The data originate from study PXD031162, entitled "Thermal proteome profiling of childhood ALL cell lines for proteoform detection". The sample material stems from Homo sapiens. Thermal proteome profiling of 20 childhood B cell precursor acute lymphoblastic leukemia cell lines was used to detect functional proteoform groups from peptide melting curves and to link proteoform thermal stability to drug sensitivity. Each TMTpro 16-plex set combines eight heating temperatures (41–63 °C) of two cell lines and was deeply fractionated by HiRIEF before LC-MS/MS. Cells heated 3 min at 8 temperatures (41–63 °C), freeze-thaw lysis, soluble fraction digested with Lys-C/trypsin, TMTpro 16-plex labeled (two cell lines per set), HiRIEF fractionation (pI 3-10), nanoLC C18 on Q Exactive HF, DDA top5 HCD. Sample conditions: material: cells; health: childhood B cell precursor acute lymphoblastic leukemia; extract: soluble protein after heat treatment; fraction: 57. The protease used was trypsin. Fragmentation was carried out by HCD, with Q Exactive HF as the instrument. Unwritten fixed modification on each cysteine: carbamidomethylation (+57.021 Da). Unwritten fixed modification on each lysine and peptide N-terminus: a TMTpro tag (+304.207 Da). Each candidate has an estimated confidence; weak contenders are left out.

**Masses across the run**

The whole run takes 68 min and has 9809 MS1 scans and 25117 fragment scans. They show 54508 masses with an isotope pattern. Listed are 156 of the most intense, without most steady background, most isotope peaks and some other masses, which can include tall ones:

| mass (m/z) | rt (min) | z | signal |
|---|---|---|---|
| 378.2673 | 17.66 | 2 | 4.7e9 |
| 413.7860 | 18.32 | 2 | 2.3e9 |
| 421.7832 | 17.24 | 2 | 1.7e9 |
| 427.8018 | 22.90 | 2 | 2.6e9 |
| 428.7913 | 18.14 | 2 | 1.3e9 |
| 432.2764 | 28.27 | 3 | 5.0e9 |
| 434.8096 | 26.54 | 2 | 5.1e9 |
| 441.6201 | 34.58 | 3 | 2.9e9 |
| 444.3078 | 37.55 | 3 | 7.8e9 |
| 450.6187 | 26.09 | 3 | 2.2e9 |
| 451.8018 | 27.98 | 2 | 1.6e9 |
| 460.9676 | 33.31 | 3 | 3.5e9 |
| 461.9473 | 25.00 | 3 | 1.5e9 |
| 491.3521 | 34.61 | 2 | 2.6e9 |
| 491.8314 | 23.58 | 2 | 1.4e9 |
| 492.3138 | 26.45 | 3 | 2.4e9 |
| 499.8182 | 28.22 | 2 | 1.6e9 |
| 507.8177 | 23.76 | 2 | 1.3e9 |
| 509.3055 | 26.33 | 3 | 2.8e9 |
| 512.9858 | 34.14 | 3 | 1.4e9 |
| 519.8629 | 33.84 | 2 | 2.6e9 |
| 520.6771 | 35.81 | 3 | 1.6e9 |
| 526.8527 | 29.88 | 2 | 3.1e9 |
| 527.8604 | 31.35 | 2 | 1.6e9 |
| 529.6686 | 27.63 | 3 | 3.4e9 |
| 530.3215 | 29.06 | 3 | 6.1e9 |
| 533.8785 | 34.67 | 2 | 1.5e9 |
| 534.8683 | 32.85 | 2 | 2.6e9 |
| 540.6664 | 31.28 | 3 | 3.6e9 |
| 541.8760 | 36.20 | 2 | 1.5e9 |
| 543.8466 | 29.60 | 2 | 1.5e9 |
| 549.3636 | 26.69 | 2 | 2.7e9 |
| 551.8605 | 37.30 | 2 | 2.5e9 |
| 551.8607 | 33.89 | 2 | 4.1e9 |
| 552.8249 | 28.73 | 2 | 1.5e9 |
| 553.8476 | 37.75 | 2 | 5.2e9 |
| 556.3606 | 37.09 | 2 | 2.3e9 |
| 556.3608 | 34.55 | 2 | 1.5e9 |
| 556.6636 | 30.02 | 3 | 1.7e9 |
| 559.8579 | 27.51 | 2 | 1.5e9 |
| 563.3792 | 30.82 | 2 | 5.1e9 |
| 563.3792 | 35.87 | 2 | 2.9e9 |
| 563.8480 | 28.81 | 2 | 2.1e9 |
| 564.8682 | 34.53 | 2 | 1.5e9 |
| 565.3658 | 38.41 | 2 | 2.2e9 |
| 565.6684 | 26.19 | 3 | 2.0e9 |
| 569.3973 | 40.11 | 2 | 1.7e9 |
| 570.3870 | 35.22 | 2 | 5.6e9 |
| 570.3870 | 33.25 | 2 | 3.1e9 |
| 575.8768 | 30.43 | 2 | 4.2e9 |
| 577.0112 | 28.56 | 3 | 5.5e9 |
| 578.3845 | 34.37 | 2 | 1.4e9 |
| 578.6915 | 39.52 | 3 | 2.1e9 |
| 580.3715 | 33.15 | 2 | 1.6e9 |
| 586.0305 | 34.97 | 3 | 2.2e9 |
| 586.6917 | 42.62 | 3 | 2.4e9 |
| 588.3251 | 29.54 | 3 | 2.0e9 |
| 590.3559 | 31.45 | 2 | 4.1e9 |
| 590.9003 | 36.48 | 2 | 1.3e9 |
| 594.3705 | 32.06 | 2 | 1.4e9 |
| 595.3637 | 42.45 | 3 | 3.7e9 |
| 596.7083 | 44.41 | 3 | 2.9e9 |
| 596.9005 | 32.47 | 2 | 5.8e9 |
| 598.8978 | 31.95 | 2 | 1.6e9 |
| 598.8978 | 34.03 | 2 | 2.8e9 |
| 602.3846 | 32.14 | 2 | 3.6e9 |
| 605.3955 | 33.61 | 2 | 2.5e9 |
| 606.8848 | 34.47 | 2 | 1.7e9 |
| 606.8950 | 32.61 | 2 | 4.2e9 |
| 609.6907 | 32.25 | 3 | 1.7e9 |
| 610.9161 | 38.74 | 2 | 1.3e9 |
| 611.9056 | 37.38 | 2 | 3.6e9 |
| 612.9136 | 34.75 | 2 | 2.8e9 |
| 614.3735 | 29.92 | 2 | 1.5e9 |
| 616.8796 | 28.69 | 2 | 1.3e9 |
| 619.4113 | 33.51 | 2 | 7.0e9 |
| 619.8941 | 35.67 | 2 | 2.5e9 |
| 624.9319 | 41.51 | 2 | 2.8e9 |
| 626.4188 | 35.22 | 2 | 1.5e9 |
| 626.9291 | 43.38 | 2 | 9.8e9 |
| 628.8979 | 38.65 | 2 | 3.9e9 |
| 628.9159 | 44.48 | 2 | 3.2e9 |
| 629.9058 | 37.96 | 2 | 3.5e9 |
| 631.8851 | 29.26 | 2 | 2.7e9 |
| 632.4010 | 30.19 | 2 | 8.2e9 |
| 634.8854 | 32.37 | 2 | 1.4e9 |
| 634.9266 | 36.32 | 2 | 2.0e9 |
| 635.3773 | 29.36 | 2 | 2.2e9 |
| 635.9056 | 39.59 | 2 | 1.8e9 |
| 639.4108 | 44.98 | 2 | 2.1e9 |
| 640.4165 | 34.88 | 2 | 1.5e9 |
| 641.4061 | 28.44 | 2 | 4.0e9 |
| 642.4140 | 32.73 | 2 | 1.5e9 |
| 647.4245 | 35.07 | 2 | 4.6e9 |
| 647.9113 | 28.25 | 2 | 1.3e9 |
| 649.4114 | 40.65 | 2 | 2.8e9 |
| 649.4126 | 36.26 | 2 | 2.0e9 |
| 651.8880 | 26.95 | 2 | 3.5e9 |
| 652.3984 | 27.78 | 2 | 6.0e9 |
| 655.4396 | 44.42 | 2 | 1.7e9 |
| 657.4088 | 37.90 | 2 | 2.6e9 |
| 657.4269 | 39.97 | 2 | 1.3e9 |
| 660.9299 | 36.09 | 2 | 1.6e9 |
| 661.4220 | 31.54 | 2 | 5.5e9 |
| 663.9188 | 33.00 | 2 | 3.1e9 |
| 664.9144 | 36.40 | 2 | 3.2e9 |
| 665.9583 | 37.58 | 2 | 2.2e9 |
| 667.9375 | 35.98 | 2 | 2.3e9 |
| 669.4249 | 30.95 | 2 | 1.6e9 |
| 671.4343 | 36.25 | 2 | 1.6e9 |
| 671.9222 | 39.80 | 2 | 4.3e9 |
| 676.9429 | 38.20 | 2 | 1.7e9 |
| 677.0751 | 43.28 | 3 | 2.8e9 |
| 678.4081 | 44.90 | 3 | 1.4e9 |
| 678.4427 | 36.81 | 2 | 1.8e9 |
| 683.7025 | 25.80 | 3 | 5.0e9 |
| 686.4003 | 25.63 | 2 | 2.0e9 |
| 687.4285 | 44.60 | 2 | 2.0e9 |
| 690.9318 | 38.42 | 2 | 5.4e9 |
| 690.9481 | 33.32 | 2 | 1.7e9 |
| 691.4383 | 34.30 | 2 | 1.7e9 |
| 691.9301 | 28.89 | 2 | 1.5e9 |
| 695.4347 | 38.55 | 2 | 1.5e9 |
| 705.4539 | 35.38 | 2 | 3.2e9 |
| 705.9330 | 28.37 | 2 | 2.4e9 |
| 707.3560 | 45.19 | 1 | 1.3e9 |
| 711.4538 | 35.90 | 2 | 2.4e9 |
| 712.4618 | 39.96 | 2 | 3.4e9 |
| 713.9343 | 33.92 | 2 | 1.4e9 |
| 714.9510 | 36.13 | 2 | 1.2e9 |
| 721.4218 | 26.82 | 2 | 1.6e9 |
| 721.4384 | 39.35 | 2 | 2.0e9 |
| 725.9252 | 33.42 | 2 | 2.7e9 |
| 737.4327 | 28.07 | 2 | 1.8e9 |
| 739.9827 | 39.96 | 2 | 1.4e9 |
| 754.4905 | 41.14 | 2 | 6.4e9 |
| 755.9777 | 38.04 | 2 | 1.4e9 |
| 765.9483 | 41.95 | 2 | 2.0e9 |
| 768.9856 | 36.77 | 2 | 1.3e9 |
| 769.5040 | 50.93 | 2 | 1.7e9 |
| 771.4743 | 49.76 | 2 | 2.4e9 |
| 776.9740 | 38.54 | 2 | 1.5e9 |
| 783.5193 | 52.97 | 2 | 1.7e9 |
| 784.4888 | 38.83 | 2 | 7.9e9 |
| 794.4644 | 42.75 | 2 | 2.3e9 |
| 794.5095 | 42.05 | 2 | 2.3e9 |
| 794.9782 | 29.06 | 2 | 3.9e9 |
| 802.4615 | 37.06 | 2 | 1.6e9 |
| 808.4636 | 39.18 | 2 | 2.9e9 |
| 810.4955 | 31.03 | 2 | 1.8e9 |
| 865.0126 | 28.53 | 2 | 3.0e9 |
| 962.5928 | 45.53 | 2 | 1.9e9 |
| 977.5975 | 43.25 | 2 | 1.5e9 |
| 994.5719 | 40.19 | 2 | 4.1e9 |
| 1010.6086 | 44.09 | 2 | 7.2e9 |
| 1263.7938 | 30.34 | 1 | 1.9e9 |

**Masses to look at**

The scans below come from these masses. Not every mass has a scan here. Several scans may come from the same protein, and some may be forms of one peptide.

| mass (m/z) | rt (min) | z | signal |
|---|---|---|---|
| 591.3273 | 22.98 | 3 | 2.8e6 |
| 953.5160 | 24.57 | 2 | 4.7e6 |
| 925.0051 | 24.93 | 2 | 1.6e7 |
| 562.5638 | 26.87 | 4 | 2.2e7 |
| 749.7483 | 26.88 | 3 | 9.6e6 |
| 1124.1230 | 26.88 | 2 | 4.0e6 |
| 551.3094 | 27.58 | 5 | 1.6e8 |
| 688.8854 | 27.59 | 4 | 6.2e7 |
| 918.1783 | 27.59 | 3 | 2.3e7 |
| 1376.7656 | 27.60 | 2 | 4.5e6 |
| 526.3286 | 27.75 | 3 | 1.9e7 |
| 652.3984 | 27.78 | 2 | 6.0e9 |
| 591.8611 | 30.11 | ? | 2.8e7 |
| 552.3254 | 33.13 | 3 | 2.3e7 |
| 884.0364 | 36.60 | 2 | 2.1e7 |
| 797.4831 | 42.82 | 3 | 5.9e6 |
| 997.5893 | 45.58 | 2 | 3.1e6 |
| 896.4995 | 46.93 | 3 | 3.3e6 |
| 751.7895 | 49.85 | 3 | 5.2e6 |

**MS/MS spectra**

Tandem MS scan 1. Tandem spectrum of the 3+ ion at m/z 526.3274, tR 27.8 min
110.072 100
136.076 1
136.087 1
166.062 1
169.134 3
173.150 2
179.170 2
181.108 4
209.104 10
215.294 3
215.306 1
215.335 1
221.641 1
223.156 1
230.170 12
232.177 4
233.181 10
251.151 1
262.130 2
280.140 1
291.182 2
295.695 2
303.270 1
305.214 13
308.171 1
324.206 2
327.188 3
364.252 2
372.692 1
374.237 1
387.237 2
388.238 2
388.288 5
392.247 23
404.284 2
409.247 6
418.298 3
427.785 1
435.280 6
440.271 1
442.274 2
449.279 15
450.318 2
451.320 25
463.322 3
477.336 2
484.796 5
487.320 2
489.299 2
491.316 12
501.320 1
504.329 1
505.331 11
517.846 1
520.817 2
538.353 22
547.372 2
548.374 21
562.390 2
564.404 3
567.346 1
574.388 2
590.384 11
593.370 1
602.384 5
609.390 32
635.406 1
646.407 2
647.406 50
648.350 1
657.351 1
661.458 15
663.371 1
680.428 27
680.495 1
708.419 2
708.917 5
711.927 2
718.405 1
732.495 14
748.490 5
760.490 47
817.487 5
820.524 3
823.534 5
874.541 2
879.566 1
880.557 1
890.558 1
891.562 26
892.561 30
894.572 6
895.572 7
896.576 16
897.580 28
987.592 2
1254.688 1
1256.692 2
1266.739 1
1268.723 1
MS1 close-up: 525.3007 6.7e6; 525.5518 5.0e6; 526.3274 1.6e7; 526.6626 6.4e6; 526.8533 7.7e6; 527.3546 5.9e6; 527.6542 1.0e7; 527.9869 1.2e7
Top hit: SVVGLHAASK
Posterior probability: 0.99
Protein: Histone-lysine N-methyltransferase EHMT1 (EHMT1, Q9H9B1)
Identified fragments: 110.072 Imm-H | 181.108 HA-CO internal | 209.104 HA internal | 223.156 LH-CO internal | 251.151 LH internal | 280.140 HAA internal | 305.214 tag ion | 308.171 GLH internal | 364.252 a_1 | 392.247 b_1 | 409.247 y_5++ | 440.271 b_6-H2O++ | 449.279 b_6++ | 451.320 y_1 | 463.322 a_2 | 484.796 b_7++ | 491.316 b_2 | 538.353 y_2 | 562.390 a_3 | 590.384 b_3 | 593.370 y_9++ | 609.390 y_3 | 647.406 b_4 | 680.428 y_4 | 732.495 a_5 | 760.490 b_5 | 817.487 y_5 | 987.592 y_7

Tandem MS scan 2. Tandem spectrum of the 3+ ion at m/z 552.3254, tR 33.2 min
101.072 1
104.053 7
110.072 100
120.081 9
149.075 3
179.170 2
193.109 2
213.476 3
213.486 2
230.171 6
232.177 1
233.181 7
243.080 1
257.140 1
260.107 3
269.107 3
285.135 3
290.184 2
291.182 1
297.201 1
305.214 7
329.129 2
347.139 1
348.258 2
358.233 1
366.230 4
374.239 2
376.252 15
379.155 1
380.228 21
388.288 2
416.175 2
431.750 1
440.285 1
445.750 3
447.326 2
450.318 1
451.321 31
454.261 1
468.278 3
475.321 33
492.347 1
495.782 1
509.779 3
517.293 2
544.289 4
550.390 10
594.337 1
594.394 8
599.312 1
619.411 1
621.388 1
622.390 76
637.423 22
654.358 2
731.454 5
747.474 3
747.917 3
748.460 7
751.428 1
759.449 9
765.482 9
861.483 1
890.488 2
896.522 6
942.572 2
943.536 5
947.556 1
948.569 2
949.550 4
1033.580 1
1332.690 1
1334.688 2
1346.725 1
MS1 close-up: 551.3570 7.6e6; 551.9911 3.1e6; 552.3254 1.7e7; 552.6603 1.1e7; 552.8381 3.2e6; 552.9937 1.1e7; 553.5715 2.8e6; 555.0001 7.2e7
Top hit: AVFHMQSVK
Posterior probability: 0.99
Protein: RING finger protein unkempt homolog (UNK, Q9C0B0)
Identified fragments: 101.072 Imm-Q | 104.053 Imm-M | 110.072 Imm-H | 120.081 Imm-F | 257.140 FH-CO internal | 260.107 MQ internal | 269.107 HM internal | 285.135 FH internal | 305.214 tag ion | 329.129 MQS-H2O internal | 347.139 MQS internal | 348.258 a_1 | 374.239 y_4-H2O++ | 376.252 b_1 | 380.228 b_4++ | 416.175 FHM internal | 445.750 b_5++ | 447.326 a_2 | 451.321 y_1 | 475.321 b_2 | 509.779 b_6++ | 517.293 y_6++ | 544.289 b_7-H2O++ | 550.390 y_2 | 594.394 a_3 | 619.411 y_3-H2O | 622.390 b_3 | 637.423 y_3 | 731.454 a_4 | 747.474 y_4-H2O | 748.460 y_4-NH3 | 759.449 b_4 | 765.482 y_4 | 890.488 b_5 | 896.522 y_5 | 1033.580 y_6

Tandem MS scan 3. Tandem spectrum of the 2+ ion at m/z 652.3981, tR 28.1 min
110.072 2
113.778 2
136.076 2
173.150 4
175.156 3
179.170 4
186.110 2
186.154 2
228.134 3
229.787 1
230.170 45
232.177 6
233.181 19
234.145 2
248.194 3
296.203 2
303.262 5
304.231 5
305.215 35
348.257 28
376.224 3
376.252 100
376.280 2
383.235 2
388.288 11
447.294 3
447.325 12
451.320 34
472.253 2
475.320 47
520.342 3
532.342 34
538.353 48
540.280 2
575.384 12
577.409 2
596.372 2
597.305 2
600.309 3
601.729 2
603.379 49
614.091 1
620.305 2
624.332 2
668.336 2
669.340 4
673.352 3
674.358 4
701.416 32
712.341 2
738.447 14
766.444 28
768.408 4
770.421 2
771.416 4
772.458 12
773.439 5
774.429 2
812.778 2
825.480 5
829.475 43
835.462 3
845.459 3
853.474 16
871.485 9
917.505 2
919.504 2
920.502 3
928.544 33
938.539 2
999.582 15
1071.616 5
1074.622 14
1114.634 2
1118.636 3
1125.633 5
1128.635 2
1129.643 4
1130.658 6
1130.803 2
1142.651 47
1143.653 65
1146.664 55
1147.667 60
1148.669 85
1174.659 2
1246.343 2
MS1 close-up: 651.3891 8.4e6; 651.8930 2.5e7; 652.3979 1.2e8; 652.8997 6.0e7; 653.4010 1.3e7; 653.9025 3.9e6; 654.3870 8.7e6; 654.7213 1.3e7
Top hit: AVGAYSK
Posterior probability: 0.99
Protein: Protease 1 (P15636, Achromobacter lyticus), a common contaminant
Identified fragments: 136.076 Imm-Y | 228.134 VGA internal | 305.215 tag ion | 348.257 a_1 | 376.252 b_1 | 447.325 a_2 | 451.320 y_1 | 475.320 b_2 | 520.342 y_2-H2O | 532.342 b_3 | 538.353 y_2 | 575.384 a_4 | 603.379 b_4 | 701.416 y_3 | 738.447 a_5 | 766.444 b_5 | 772.458 y_4 | 825.480 a_6 | 829.475 y_5 | 835.462 b_6-H2O | 853.474 b_6 | 928.544 y_6

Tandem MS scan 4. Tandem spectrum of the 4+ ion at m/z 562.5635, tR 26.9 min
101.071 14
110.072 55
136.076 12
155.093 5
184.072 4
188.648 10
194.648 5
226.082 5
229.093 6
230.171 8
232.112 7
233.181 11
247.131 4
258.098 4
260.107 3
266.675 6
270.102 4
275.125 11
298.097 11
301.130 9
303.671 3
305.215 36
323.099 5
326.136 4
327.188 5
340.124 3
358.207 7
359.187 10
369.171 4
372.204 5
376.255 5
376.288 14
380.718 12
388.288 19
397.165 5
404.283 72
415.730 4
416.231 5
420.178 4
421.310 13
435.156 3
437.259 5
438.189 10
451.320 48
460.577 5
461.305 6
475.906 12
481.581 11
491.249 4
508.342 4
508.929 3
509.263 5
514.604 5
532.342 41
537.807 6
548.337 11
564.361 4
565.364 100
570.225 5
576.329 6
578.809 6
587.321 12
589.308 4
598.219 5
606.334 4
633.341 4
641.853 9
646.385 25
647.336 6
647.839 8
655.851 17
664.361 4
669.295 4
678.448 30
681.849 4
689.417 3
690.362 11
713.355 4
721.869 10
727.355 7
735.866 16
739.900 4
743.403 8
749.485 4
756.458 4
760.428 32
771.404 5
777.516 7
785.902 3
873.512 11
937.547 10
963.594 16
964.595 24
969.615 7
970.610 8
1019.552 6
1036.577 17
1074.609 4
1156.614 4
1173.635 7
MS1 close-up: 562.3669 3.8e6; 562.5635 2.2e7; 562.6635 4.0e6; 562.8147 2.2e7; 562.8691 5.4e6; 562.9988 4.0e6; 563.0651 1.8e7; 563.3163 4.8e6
Top hit: VQNNLYHHCVINK
Posterior probability: 0.99
Protein: Nuclear pore complex protein Nup160 (NUP160, Q12769)
Identified fragments: 101.071 Imm-Q | 110.072 Imm-H | 136.076 Imm-Y | 229.093 NN internal | 232.112 CV-CO internal | 247.131 HH-CO internal | 260.107 CV internal | 270.102 HC-CO internal | 275.125 HH internal | 298.097 HC internal | 301.130 YH internal | 305.215 tag ion | 376.288 a_1 | 397.165 HCV internal | 404.283 b_1 | 435.156 HHC internal | 438.189 YHH internal | 451.320 y_1 | 532.342 b_2 | 537.807 y_6++ | 548.337 y_2-NH3 | 565.364 y_2 | 578.809 b_7-NH3++ | 587.321 b_7++ | 598.219 YHHC internal | 606.334 y_7++ | 646.385 b_3 | 647.336 b_8-NH3++ | 647.839 b_8-NH3++ 13C | 655.851 b_8++ | 678.448 y_3 | 727.355 b_9-NH3++ | 735.866 b_9++ | 743.403 b_4-NH3 | 760.428 b_4 | 777.516 y_4 | 873.512 b_5 | 937.547 y_5 | 1019.552 b_6-NH3 | 1036.577 b_6 | 1074.609 y_6 | 1156.614 b_7-NH3 | 1173.635 b_7

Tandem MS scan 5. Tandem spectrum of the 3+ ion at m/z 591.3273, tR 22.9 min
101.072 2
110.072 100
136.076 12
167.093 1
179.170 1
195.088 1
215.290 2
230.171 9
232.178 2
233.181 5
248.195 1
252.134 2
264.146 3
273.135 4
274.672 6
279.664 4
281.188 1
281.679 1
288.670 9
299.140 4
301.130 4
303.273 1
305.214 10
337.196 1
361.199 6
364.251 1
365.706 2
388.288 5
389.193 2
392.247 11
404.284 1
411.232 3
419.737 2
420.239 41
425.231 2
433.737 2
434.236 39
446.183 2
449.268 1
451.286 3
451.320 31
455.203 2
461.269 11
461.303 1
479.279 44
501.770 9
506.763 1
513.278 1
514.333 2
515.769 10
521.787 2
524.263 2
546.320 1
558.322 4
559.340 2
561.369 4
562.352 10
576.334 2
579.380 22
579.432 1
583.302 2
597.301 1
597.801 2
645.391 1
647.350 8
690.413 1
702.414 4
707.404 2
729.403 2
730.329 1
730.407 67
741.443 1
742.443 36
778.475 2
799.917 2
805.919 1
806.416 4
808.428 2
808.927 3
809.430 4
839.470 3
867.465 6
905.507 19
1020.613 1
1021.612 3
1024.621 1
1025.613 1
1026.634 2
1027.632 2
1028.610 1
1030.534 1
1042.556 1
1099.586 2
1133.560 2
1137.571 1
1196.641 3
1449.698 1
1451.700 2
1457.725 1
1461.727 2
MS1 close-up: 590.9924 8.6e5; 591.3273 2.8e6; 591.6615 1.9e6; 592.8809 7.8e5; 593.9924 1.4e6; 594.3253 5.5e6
Top hit: SSPPGHYYQK
Posterior probability: 0.99
Protein: OCIA domain-containing protein 1 (OCIAD1, Q9NX40)
Identified fragments: 101.072 Imm-Q | 110.072 Imm-H | 136.076 Imm-Y | 167.093 GH-CO internal | 195.088 GH internal | 252.134 PPG internal | 273.135 HY-CO internal | 281.679 y_2-NH3++ | 301.130 HY internal | 305.214 tag ion | 364.251 a_1 | 389.193 PPGH internal | 392.247 b_1 | 425.231 b_6-H2O++ | 434.236 b_6++ | 451.286 a_2 | 451.320 y_1 | 455.203 PGHY internal | 461.269 b_2-H2O | 479.279 b_2 | 506.763 b_7-H2O++ | 513.278 y_5-NH3++ | 515.769 b_7++ | 521.787 y_5++ | 558.322 b_3-H2O | 561.369 y_2-H2O | 562.352 y_2-NH3 | 576.334 b_3 | 579.380 y_2 | 597.301 b_8++ | 597.801 b_8++ 13C | 647.350 y_8++ | 702.414 a_5 | 730.407 b_5 | 742.443 y_3 | 839.470 a_6 | 867.465 b_6 | 905.507 y_4 | 1030.534 b_7 | 1042.556 y_5 | 1099.586 y_6 | 1196.641 y_7

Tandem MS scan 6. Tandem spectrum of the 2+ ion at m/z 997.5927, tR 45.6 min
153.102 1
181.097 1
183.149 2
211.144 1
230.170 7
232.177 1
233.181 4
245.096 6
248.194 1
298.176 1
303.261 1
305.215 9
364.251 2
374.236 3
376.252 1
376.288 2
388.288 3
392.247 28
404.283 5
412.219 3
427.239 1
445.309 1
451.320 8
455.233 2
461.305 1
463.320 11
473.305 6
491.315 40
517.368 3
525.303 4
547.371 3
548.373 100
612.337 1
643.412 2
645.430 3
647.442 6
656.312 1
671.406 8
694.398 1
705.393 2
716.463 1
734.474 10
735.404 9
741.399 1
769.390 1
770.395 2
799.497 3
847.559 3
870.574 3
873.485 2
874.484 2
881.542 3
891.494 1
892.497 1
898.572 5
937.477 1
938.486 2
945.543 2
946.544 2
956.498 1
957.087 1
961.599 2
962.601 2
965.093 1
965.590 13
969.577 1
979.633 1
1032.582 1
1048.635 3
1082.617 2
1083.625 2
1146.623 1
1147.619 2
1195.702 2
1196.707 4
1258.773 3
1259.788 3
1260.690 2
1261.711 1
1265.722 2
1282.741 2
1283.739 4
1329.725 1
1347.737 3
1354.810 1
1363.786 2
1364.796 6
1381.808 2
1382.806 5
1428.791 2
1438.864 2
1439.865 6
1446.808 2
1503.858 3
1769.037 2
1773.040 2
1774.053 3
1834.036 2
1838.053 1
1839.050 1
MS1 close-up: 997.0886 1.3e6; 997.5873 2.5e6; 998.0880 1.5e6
Top hit: SVPM[Oxidation]PLSNISVPK with an M+1 precursor
Posterior probability: 0.99
Protein: Glucocorticoid-induced transcript 1 protein (GLCCI1, Q86VQ1)
Identified fragments: 183.149 PL-CO internal | 211.144 PL internal | 245.096 PM[Oxidation] internal | 298.176 PLS internal | 305.215 tag ion | 364.251 a_1 | 392.247 b_1 | 412.219 PLSN internal | 451.320 y_1 | 455.233 PM[Oxidation]PL internal | 463.320 a_2 | 473.305 b_2-H2O | 491.315 b_2 | 525.303 PLSNI internal | 548.373 y_2 | 612.337 PLSNIS internal | 647.442 y_3 | 656.312 PM[Oxidation]PLSN internal | 671.406 b_4-CH4SO | 694.398 y_10-H2O++ | 716.463 y_4-H2O | 734.474 y_4 | 735.404 b_4 | 847.559 y_5 | 881.542 b_6-CH4SO | 945.543 b_6 | 946.544 b_6 13C | 961.599 y_6 | 962.601 y_6 13C | 965.093 prec-CH4SO++ | 965.590 prec-CH4SO++ 13C | 1032.582 b_7 | 1048.635 y_7 | 1082.617 b_8-CH4SO | 1083.625 b_8-CH4SO 13C | 1146.623 b_8 | 1147.619 b_8 13C | 1195.702 b_9-CH4SO | 1196.707 b_9-CH4SO 13C | 1258.773 y_9 | 1282.741 b_10-CH4SO | 1283.739 b_10-CH4SO 13C | 1381.808 b_11-CH4SO | 1382.806 b_11-CH4SO 13C | 1438.864 y_11-CH4SO | 1439.865 y_11-CH4SO 13C

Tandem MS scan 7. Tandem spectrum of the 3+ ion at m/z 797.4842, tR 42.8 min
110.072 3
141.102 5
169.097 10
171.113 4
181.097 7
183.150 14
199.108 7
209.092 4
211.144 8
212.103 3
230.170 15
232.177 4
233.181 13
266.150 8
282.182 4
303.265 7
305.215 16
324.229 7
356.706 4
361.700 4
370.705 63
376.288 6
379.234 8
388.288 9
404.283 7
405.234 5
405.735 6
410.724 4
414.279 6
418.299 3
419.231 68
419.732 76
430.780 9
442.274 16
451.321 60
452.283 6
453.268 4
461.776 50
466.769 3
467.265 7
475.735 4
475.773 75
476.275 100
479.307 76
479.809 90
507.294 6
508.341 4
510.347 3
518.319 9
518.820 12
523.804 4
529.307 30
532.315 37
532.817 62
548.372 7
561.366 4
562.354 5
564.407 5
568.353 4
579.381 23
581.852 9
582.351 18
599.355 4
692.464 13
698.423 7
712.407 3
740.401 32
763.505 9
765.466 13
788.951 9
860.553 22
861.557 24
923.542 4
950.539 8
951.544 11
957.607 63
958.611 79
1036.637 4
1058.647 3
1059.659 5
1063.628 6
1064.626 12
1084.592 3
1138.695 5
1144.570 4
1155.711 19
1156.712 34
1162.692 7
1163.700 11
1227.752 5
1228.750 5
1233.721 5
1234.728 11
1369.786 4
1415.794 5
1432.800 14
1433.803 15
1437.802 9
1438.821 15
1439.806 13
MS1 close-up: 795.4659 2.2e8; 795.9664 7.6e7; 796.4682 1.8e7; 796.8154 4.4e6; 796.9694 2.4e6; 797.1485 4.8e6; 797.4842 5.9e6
Top hit: HSPNPLLVAPTPPALQK with an M+2 precursor
Posterior probability: 0.99
Protein: Histone-lysine N-methyltransferase, H3 lysine-79 specific (DOT1L, Q8TEK3)
Identified fragments: 110.072 Imm-H | 141.102 AP-CO internal | 169.097 AP internal | 171.113 VA internal | 181.097 PT-H2O internal | 183.150 PL-CO internal | 199.108 PT internal | 211.144 PL internal | 212.103 PN internal | 266.150 PPA internal | 282.182 PAL internal | 305.215 tag ion | 324.229 PLL internal | 361.700 b_4-H2O++ | 370.705 b_4++ | 379.234 PPAL internal | 414.279 a_1 | 419.231 b_5++ | 419.732 b_5++ 13C | 430.780 y_5++ | 442.274 b_1 | 451.321 y_1 | 466.769 b_6-H2O++ | 467.265 b_6-NH3++ | 475.773 b_6++ | 476.275 b_6++ 13C | 479.307 y_6++ | 479.809 y_6++ 13C | 507.294 PPALQ internal | 523.804 b_7-NH3++ | 529.307 b_2 | 532.315 b_7++ | 532.817 b_7++ 13C | 561.366 y_2-H2O | 562.354 y_2-NH3 | 579.381 y_2 | 581.852 b_8++ | 582.351 b_8++ 13C | 692.464 y_3 | 712.407 a_4 | 740.401 b_4 | 763.505 y_4 | 860.553 y_5 | 861.557 y_5 13C | 950.539 b_6 | 951.544 b_6 13C | 957.607 y_6 | 958.611 y_6 13C | 1058.647 y_7 | 1059.659 y_7 13C | 1063.628 b_7 | 1064.626 b_7 13C | 1155.711 y_8 | 1156.712 y_8 13C | 1162.692 b_8 | 1163.700 b_8 13C | 1233.721 b_9 | 1234.728 b_9 13C

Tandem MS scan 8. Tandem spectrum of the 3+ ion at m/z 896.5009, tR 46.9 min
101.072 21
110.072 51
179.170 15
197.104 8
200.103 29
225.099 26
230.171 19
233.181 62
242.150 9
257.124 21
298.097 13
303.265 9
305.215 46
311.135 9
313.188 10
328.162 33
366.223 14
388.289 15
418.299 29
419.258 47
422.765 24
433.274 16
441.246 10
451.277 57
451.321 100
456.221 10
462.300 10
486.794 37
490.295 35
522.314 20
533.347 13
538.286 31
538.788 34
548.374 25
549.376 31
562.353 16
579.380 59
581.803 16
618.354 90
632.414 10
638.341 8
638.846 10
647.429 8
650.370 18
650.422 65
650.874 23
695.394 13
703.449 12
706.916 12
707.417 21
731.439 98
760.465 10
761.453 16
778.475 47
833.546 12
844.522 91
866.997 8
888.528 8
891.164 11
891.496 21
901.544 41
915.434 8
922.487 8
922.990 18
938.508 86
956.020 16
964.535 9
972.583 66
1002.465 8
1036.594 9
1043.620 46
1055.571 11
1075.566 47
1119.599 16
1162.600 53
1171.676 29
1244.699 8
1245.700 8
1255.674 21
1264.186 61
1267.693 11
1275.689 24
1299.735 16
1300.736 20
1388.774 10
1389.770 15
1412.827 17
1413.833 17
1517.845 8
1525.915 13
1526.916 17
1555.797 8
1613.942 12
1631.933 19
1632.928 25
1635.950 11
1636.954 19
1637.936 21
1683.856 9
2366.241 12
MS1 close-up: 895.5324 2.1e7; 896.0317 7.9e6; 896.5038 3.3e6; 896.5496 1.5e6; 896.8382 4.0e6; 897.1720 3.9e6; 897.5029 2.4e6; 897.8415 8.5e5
Top hit: NAQLLGAAQQLLSHCQAQK
Posterior probability: 0.99
Protein: Histone-lysine N-methyltransferase, H3 lysine-79 specific (DOT1L, Q8TEK3)
Identified fragments: 101.072 Imm-Q | 110.072 Imm-H | 197.104 SH-CO internal | 200.103 AQ internal | 225.099 SH internal | 242.150 QL internal | 257.124 QQ internal | 298.097 HC internal | 305.215 tag ion | 313.188 AQL internal | 328.162 AQQ internal | 419.258 b_1 | 441.246 AQQL internal | 451.321 y_1 | 462.300 a_2 | 490.295 b_2 | 538.286 y_6++ | 538.788 y_6++ 13C | 562.353 y_2-NH3 | 579.380 y_2 | 581.803 y_7++ | 618.354 b_3 | 638.341 y_8++ | 638.846 y_8++ 13C | 650.422 y_3 | 703.449 a_4 | 731.439 b_4 | 760.465 y_4-H2O | 761.453 y_4-NH3 | 778.475 y_4 | 844.522 b_5 | 866.997 b_14-NH3++ | 901.544 b_6 | 922.487 y_14++ | 922.990 y_14++ 13C | 938.508 y_5 | 972.583 b_7 | 1043.620 b_8 | 1075.566 y_6 | 1162.600 y_7 | 1171.676 b_9 | 1275.689 y_8 | 1299.735 b_10 | 1300.736 b_10 13C | 1388.774 y_9 | 1389.770 y_9 13C | 1412.827 b_11 | 1413.833 b_11 13C | 1525.915 b_12 | 1526.916 b_12 13C

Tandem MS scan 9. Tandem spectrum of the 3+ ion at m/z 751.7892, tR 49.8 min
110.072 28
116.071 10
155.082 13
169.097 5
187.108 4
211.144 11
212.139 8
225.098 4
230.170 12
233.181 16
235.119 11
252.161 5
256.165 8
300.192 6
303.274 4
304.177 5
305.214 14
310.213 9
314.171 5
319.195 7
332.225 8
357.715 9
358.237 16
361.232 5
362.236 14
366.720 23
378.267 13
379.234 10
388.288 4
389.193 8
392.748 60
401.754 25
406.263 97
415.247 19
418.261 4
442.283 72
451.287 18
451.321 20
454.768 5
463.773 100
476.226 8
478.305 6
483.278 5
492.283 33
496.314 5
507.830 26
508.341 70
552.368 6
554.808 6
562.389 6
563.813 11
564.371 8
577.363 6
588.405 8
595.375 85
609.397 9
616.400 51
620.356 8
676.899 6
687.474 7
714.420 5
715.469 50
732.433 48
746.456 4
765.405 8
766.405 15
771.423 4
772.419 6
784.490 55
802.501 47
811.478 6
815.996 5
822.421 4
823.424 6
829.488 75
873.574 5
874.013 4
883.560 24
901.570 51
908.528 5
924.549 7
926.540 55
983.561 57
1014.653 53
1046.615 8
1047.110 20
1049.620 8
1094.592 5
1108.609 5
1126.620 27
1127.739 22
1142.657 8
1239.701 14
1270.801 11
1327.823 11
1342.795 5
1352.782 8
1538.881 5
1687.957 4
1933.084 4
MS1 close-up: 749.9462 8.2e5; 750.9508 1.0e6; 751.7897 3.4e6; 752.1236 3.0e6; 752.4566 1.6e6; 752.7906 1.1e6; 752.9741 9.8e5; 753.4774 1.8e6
Top hit: TPLVSVLLE[Methyl]GPPHSGK
Posterior probability: 0.90
Protein: Vesicle-fusing ATPase (NSF, P46459)
Identified fragments: 110.072 Imm-H | 155.082 GP internal | 169.097 VS-H2O internal | 187.108 VS internal | 211.144 PL internal | 225.098 HS internal | 235.119 PH internal | 300.192 LVS internal | 305.214 tag ion | 310.213 PLV internal | 314.171 LE[Methyl]G internal | 357.715 y_4-H2O++ | 366.720 y_4++ | 378.267 a_1 | 389.193 GPPH internal | 406.263 b_1 | 415.247 y_5++ | 451.321 y_1 | 454.768 y_6-H2O++ | 463.773 y_6++ | 476.226 PPHSG internal | 483.278 y_7-H2O++ | 492.283 y_7++ | 496.314 PLVSV internal | 508.341 y_2 | 554.808 y_8-H2O++ | 563.813 y_8++ | 577.363 y_3-H2O | 588.405 a_3 | 595.375 y_3 | 609.397 PLVSVL internal | 616.400 b_3 | 620.356 y_9++ | 676.899 y_10++ | 687.474 a_4 | 714.420 y_4-H2O | 715.469 b_4 | 732.433 y_4 | 784.490 b_5-H2O | 802.501 b_5 | 811.478 y_5-H2O | 829.488 y_5 | 873.574 a_6 | 883.560 b_6-H2O | 901.570 b_6 | 908.528 y_6-H2O | 924.549 y_15++ | 926.540 y_6 | 983.561 y_7 | 1014.653 b_7 | 1108.609 y_8-H2O | 1126.620 y_8 | 1127.739 b_8 | 1239.701 y_9 | 1270.801 b_9 | 1327.823 b_10 | 1352.782 y_10 | 1538.881 y_12

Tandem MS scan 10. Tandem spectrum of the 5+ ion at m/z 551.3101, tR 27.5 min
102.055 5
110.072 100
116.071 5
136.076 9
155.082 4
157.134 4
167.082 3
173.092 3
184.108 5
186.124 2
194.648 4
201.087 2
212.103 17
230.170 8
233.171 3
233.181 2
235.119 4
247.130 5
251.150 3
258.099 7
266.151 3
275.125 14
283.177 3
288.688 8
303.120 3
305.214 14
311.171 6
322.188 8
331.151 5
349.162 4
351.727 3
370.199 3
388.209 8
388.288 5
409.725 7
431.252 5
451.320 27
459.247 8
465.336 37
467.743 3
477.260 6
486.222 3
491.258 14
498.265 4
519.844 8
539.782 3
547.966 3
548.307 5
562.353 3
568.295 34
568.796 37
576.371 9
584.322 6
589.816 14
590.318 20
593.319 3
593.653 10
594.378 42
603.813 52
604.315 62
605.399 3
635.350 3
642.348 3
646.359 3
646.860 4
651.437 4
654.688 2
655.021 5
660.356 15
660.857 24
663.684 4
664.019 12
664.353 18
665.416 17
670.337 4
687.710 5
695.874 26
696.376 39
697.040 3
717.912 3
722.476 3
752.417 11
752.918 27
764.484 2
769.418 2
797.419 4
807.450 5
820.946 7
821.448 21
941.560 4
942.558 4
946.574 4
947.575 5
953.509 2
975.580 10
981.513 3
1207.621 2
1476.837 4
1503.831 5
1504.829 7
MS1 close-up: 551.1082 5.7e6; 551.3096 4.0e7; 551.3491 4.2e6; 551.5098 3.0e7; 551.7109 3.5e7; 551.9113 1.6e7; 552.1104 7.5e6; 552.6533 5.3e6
Top hit: RDQNYPGAIAIHHPNVAE[Methyl]K
Posterior probability: 0.90
Protein: Protease 1 (P15636, Achromobacter lyticus), a common contaminant
Identified fragments: 110.072 Imm-H | 136.076 Imm-Y | 155.082 PG internal | 184.108 PN-CO internal | 212.103 PN internal | 235.119 HP internal | 247.130 HH-CO internal | 251.150 IH internal | 275.125 HH internal | 288.688 y_2-H2O++ | 305.214 tag ion | 311.171 PNV internal | 322.188 AIH internal | 349.162 HPN internal | 388.209 IHH internal | 409.725 b_4++ | 431.252 y_5-NH3++ | 451.320 y_1 | 459.247 y_18^5 | 486.222 HHPN internal | 491.258 b_5++ | 539.782 b_6++ | 548.307 y_7-NH3++ | 568.295 b_7++ | 568.796 b_7++ 13C | 576.371 y_2-H2O | 593.319 b_13+++ | 594.378 y_2 | 603.813 b_8++ | 604.315 b_8++ 13C | 660.356 b_9++ | 663.684 b_15+++ | 665.416 y_3 | 695.874 b_10++ | 696.376 b_10++ 13C | 752.417 b_11++ | 764.484 y_4 | 820.946 b_12++ | 953.509 a_5 | 975.580 y_6 | 981.513 b_5 | 1503.831 b_11 | 1504.829 b_11 13C

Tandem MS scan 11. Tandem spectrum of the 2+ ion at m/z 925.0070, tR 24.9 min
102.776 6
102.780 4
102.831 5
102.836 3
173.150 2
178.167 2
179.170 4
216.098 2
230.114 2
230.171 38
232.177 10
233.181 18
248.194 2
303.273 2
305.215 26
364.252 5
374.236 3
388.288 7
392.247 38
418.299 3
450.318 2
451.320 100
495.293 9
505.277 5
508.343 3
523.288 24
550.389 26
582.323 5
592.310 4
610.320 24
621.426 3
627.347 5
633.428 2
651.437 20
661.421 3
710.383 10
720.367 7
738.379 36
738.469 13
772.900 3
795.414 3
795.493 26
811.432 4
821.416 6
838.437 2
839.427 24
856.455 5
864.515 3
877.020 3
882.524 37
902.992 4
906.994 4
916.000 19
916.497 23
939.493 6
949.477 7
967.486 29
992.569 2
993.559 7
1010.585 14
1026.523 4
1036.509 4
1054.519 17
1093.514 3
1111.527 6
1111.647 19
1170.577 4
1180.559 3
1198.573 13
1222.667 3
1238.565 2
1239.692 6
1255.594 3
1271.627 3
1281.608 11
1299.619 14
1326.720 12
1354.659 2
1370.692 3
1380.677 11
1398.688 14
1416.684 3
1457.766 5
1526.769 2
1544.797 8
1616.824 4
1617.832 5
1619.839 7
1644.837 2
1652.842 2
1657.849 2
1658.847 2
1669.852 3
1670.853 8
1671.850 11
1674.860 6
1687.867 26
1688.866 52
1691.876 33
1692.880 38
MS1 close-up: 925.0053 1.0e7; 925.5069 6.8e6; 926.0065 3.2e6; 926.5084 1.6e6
Top hit: SMSQTQSGSTVK
Posterior probability: 0.99
Protein: Protease 1 (P15636, Achromobacter lyticus), a common contaminant
Identified fragments: 216.098 SQ internal | 230.114 QT internal | 305.215 tag ion | 364.252 a_1 | 392.247 b_1 | 451.320 y_1 | 495.293 a_2 | 505.277 b_2-H2O | 523.288 b_2 | 550.389 y_2 | 582.323 a_3 | 592.310 b_3-H2O | 610.320 b_3 | 633.428 y_3-H2O | 651.437 y_3 | 710.383 a_4 | 720.367 b_4-H2O | 738.379 b_4 | 738.469 y_4 | 795.493 y_5 | 811.432 a_5 | 821.416 b_5-H2O | 839.427 b_5 | 864.515 y_6-H2O | 882.524 y_6 | 916.000 prec-H2O++ | 916.497 prec-NH3++ | 939.493 a_6 | 949.477 b_6-H2O | 967.486 b_6 | 992.569 y_7-H2O | 993.559 y_7-NH3 | 1010.585 y_7 | 1026.523 a_7 | 1036.509 b_7-H2O | 1054.519 b_7 | 1170.577 a_9 | 1180.559 b_9-H2O | 1198.573 b_9 | 1222.667 y_9-NH3 | 1239.692 y_9 | 1271.627 a_10 | 1281.608 b_10-H2O | 1299.619 b_10 | 1326.720 y_10 | 1370.692 a_11 | 1380.677 b_11-H2O | 1398.688 b_11 | 1457.766 y_11

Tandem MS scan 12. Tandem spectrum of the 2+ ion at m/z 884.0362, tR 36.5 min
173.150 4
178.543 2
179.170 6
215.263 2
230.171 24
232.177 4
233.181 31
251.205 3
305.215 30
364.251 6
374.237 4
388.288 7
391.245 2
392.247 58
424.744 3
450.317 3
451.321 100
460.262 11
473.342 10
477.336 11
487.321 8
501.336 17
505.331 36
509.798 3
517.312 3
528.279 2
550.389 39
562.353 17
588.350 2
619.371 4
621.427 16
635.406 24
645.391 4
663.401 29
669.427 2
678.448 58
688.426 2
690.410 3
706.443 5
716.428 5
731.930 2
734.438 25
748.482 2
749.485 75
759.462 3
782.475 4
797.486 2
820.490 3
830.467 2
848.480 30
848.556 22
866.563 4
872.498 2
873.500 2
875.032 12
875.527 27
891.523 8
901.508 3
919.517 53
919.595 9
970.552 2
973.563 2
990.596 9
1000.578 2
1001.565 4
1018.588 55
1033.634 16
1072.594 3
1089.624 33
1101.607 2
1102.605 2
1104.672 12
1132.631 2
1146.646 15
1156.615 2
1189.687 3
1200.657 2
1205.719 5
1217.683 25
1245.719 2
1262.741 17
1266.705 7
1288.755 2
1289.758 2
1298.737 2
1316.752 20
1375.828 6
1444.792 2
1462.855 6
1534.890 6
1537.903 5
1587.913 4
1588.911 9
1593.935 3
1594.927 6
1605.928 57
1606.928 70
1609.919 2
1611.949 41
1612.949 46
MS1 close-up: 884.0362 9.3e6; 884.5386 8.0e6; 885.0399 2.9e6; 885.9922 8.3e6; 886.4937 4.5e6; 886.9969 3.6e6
Top hit: SIGTANAVAGAVK
Posterior probability: 0.99
Protein: Nuclear pore complex protein Nup160 (NUP160, Q12769)
Identified fragments: 305.215 tag ion | 364.251 a_1 | 392.247 b_1 | 451.321 y_1 | 477.336 a_2 | 487.321 b_2-H2O | 505.331 b_2 | 550.389 y_2 | 562.353 b_3 | 621.427 y_3 | 635.406 a_4 | 645.391 b_4-H2O | 663.401 b_4 | 678.448 y_4 | 706.443 a_5 | 716.428 b_5-H2O | 734.438 b_5 | 749.485 y_5 | 820.490 a_6 | 830.467 b_6-H2O | 848.480 b_6 | 848.556 y_6 | 875.032 prec-H2O++ | 875.527 prec-NH3++ | 891.523 a_7 | 901.508 b_7-H2O | 919.517 b_7 | 919.595 y_7 | 990.596 a_8 | 1000.578 b_8-H2O | 1001.565 b_8-NH3 | 1018.588 b_8 | 1033.634 y_8 | 1072.594 b_9-NH3 | 1089.624 b_9 | 1104.672 y_9 | 1146.646 b_10 | 1189.687 a_11 | 1200.657 b_11-NH3 | 1205.719 y_10 | 1217.683 b_11 | 1245.719 y_11-NH3 | 1262.741 y_11 | 1288.755 a_12 | 1289.758 a_12 13C | 1298.737 b_12-H2O | 1316.752 b_12 | 1375.828 y_12

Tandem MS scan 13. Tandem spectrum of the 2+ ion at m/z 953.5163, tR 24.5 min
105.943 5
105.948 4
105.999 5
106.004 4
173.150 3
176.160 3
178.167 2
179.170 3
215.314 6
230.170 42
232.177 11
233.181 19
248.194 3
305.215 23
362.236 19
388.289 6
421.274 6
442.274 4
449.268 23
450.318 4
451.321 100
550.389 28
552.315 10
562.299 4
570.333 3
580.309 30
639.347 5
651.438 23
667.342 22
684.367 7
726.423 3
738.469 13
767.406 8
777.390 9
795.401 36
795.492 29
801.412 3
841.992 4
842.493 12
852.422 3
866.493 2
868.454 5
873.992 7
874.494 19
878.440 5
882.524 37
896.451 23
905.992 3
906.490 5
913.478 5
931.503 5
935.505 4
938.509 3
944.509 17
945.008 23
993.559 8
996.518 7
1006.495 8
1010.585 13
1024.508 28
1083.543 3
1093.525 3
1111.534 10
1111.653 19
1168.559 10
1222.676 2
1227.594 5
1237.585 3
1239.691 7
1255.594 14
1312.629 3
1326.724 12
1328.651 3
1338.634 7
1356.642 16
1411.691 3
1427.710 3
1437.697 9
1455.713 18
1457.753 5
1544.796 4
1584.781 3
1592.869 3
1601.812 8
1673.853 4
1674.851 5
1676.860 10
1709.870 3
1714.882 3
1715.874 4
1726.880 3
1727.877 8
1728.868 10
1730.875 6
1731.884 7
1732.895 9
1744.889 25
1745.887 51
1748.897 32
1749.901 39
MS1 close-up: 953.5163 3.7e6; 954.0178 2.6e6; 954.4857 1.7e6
Compared with scan 11, the neutral mass is about 57.02 Da heavier. The peaks in common include scan 11's y_3, y_4, y_5, y_6, y_7, y_9, y_10 and y_11. Shifted by that mass: that scan's b_1 to 449.268 (b_2 here), b_2 to 580.309 (b_3 here), b_3 to 667.342 (b_4 here), b_4 to 795.401 (b_5 here), b_5 to 896.451 (b_6 here).
Top hit: GSMSQTQSGSTVK
Posterior probability: 0.99
Protein: Protease 1 (P15636, Achromobacter lyticus), a common contaminant
Identified fragments: 305.215 tag ion | 362.236 b_1 | 421.274 a_2 | 449.268 b_2 | 451.321 y_1 | 550.389 y_2 | 552.315 a_3 | 562.299 b_3-H2O | 580.309 b_3 | 639.347 a_4 | 651.438 y_3 | 667.342 b_4 | 738.469 y_4 | 767.406 a_5 | 777.390 b_5-H2O | 795.401 b_5 | 795.492 y_5 | 868.454 a_6 | 878.440 b_6-H2O | 882.524 y_6 | 896.451 b_6 | 944.509 prec-H2O++ | 945.008 prec-NH3++ | 993.559 y_7-NH3 | 996.518 a_7 | 1006.495 b_7-H2O | 1010.585 y_7 | 1024.508 b_7 | 1083.543 a_8 | 1093.525 b_8-H2O | 1111.534 b_8 | 1168.559 b_9 | 1227.594 a_10 | 1237.585 b_10-H2O | 1239.691 y_9 | 1255.594 b_10 | 1326.724 y_10 | 1328.651 a_11 | 1338.634 b_11-H2O | 1356.642 b_11 | 1427.710 a_12 | 1437.697 b_12-H2O | 1455.713 b_12 | 1457.753 y_11 | 1544.796 y_12

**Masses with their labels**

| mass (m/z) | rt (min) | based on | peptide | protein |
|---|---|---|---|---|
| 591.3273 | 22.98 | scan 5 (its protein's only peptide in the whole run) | SSPPGHYYQK | OCIAD1 (rests on one peptide) |
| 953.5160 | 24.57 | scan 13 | GSMSQTQSGSTVK | Protease 1 (P15636) of Achromobacter lyticus, a contaminant |
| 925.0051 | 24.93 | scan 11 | SMSQTQSGSTVK | Protease 1 (P15636) of Achromobacter lyticus, a contaminant |
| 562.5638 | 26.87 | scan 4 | VQNNLYHHCVINK | NUP160 |
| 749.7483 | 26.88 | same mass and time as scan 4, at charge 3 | VQNNLYHHCVINK | NUP160 |
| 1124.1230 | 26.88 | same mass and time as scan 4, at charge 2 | VQNNLYHHCVINK | NUP160 |
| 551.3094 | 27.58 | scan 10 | RDQNYPGAIAIHHPNVAE[Methyl]K | Protease 1 (P15636) of Achromobacter lyticus, a contaminant |
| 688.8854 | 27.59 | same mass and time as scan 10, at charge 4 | RDQNYPGAIAIHHPNVAE[Methyl]K | Protease 1 (P15636) of Achromobacter lyticus, a contaminant |
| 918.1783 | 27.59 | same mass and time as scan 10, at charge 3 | RDQNYPGAIAIHHPNVAE[Methyl]K | Protease 1 (P15636) of Achromobacter lyticus, a contaminant |
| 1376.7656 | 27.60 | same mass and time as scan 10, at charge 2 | RDQNYPGAIAIHHPNVAE[Methyl]K | Protease 1 (P15636) of Achromobacter lyticus, a contaminant |
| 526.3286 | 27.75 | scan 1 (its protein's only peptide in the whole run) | SVVGLHAASK | EHMT1 (rests on one peptide) |
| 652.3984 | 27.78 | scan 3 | AVGAYSK | Protease 1 (P15636) of Achromobacter lyticus, a contaminant |
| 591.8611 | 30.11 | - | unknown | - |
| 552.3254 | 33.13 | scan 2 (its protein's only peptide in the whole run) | AVFHMQSVK | UNK (rests on one peptide) |
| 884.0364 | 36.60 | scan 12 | SIGTANAVAGAVK | NUP160 |
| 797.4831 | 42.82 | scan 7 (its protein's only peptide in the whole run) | HSPNPLLVAPTPPALQK with an M+2 precursor | DOT1L (rests on one peptide) |
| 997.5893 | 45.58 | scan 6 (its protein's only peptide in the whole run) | SVPM[Oxidation]PLSNISVPK with an M+1 precursor | GLCCI1 (rests on one peptide) |
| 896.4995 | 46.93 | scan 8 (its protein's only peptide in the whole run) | NAQLLGAAQQLLSHCQAQK | DOT1L (rests on one peptide) |
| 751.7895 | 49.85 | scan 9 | TPLVSVLLE[Methyl]GPPHSGK | NSF |

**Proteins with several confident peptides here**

- Scans 3, 10, 11 and 13: 4 peptides of Protease 1 (P15636, Achromobacter lyticus), a common contaminant. These scans cover residues 229-235, 299-311 and 342-360 of its 653 residues.
- Scans 4 and 12: 2 peptides of Nuclear pore complex protein Nup160 (NUP160, Q12769). These scans cover residues 66-78 and 1301-1313 of its 1436 residues.
- Scans 7 and 8: 2 peptides of Histone-lysine N-methyltransferase, H3 lysine-79 specific (DOT1L, Q8TEK3). These scans cover residues 470-486 and 522-540 of its 1537 residues.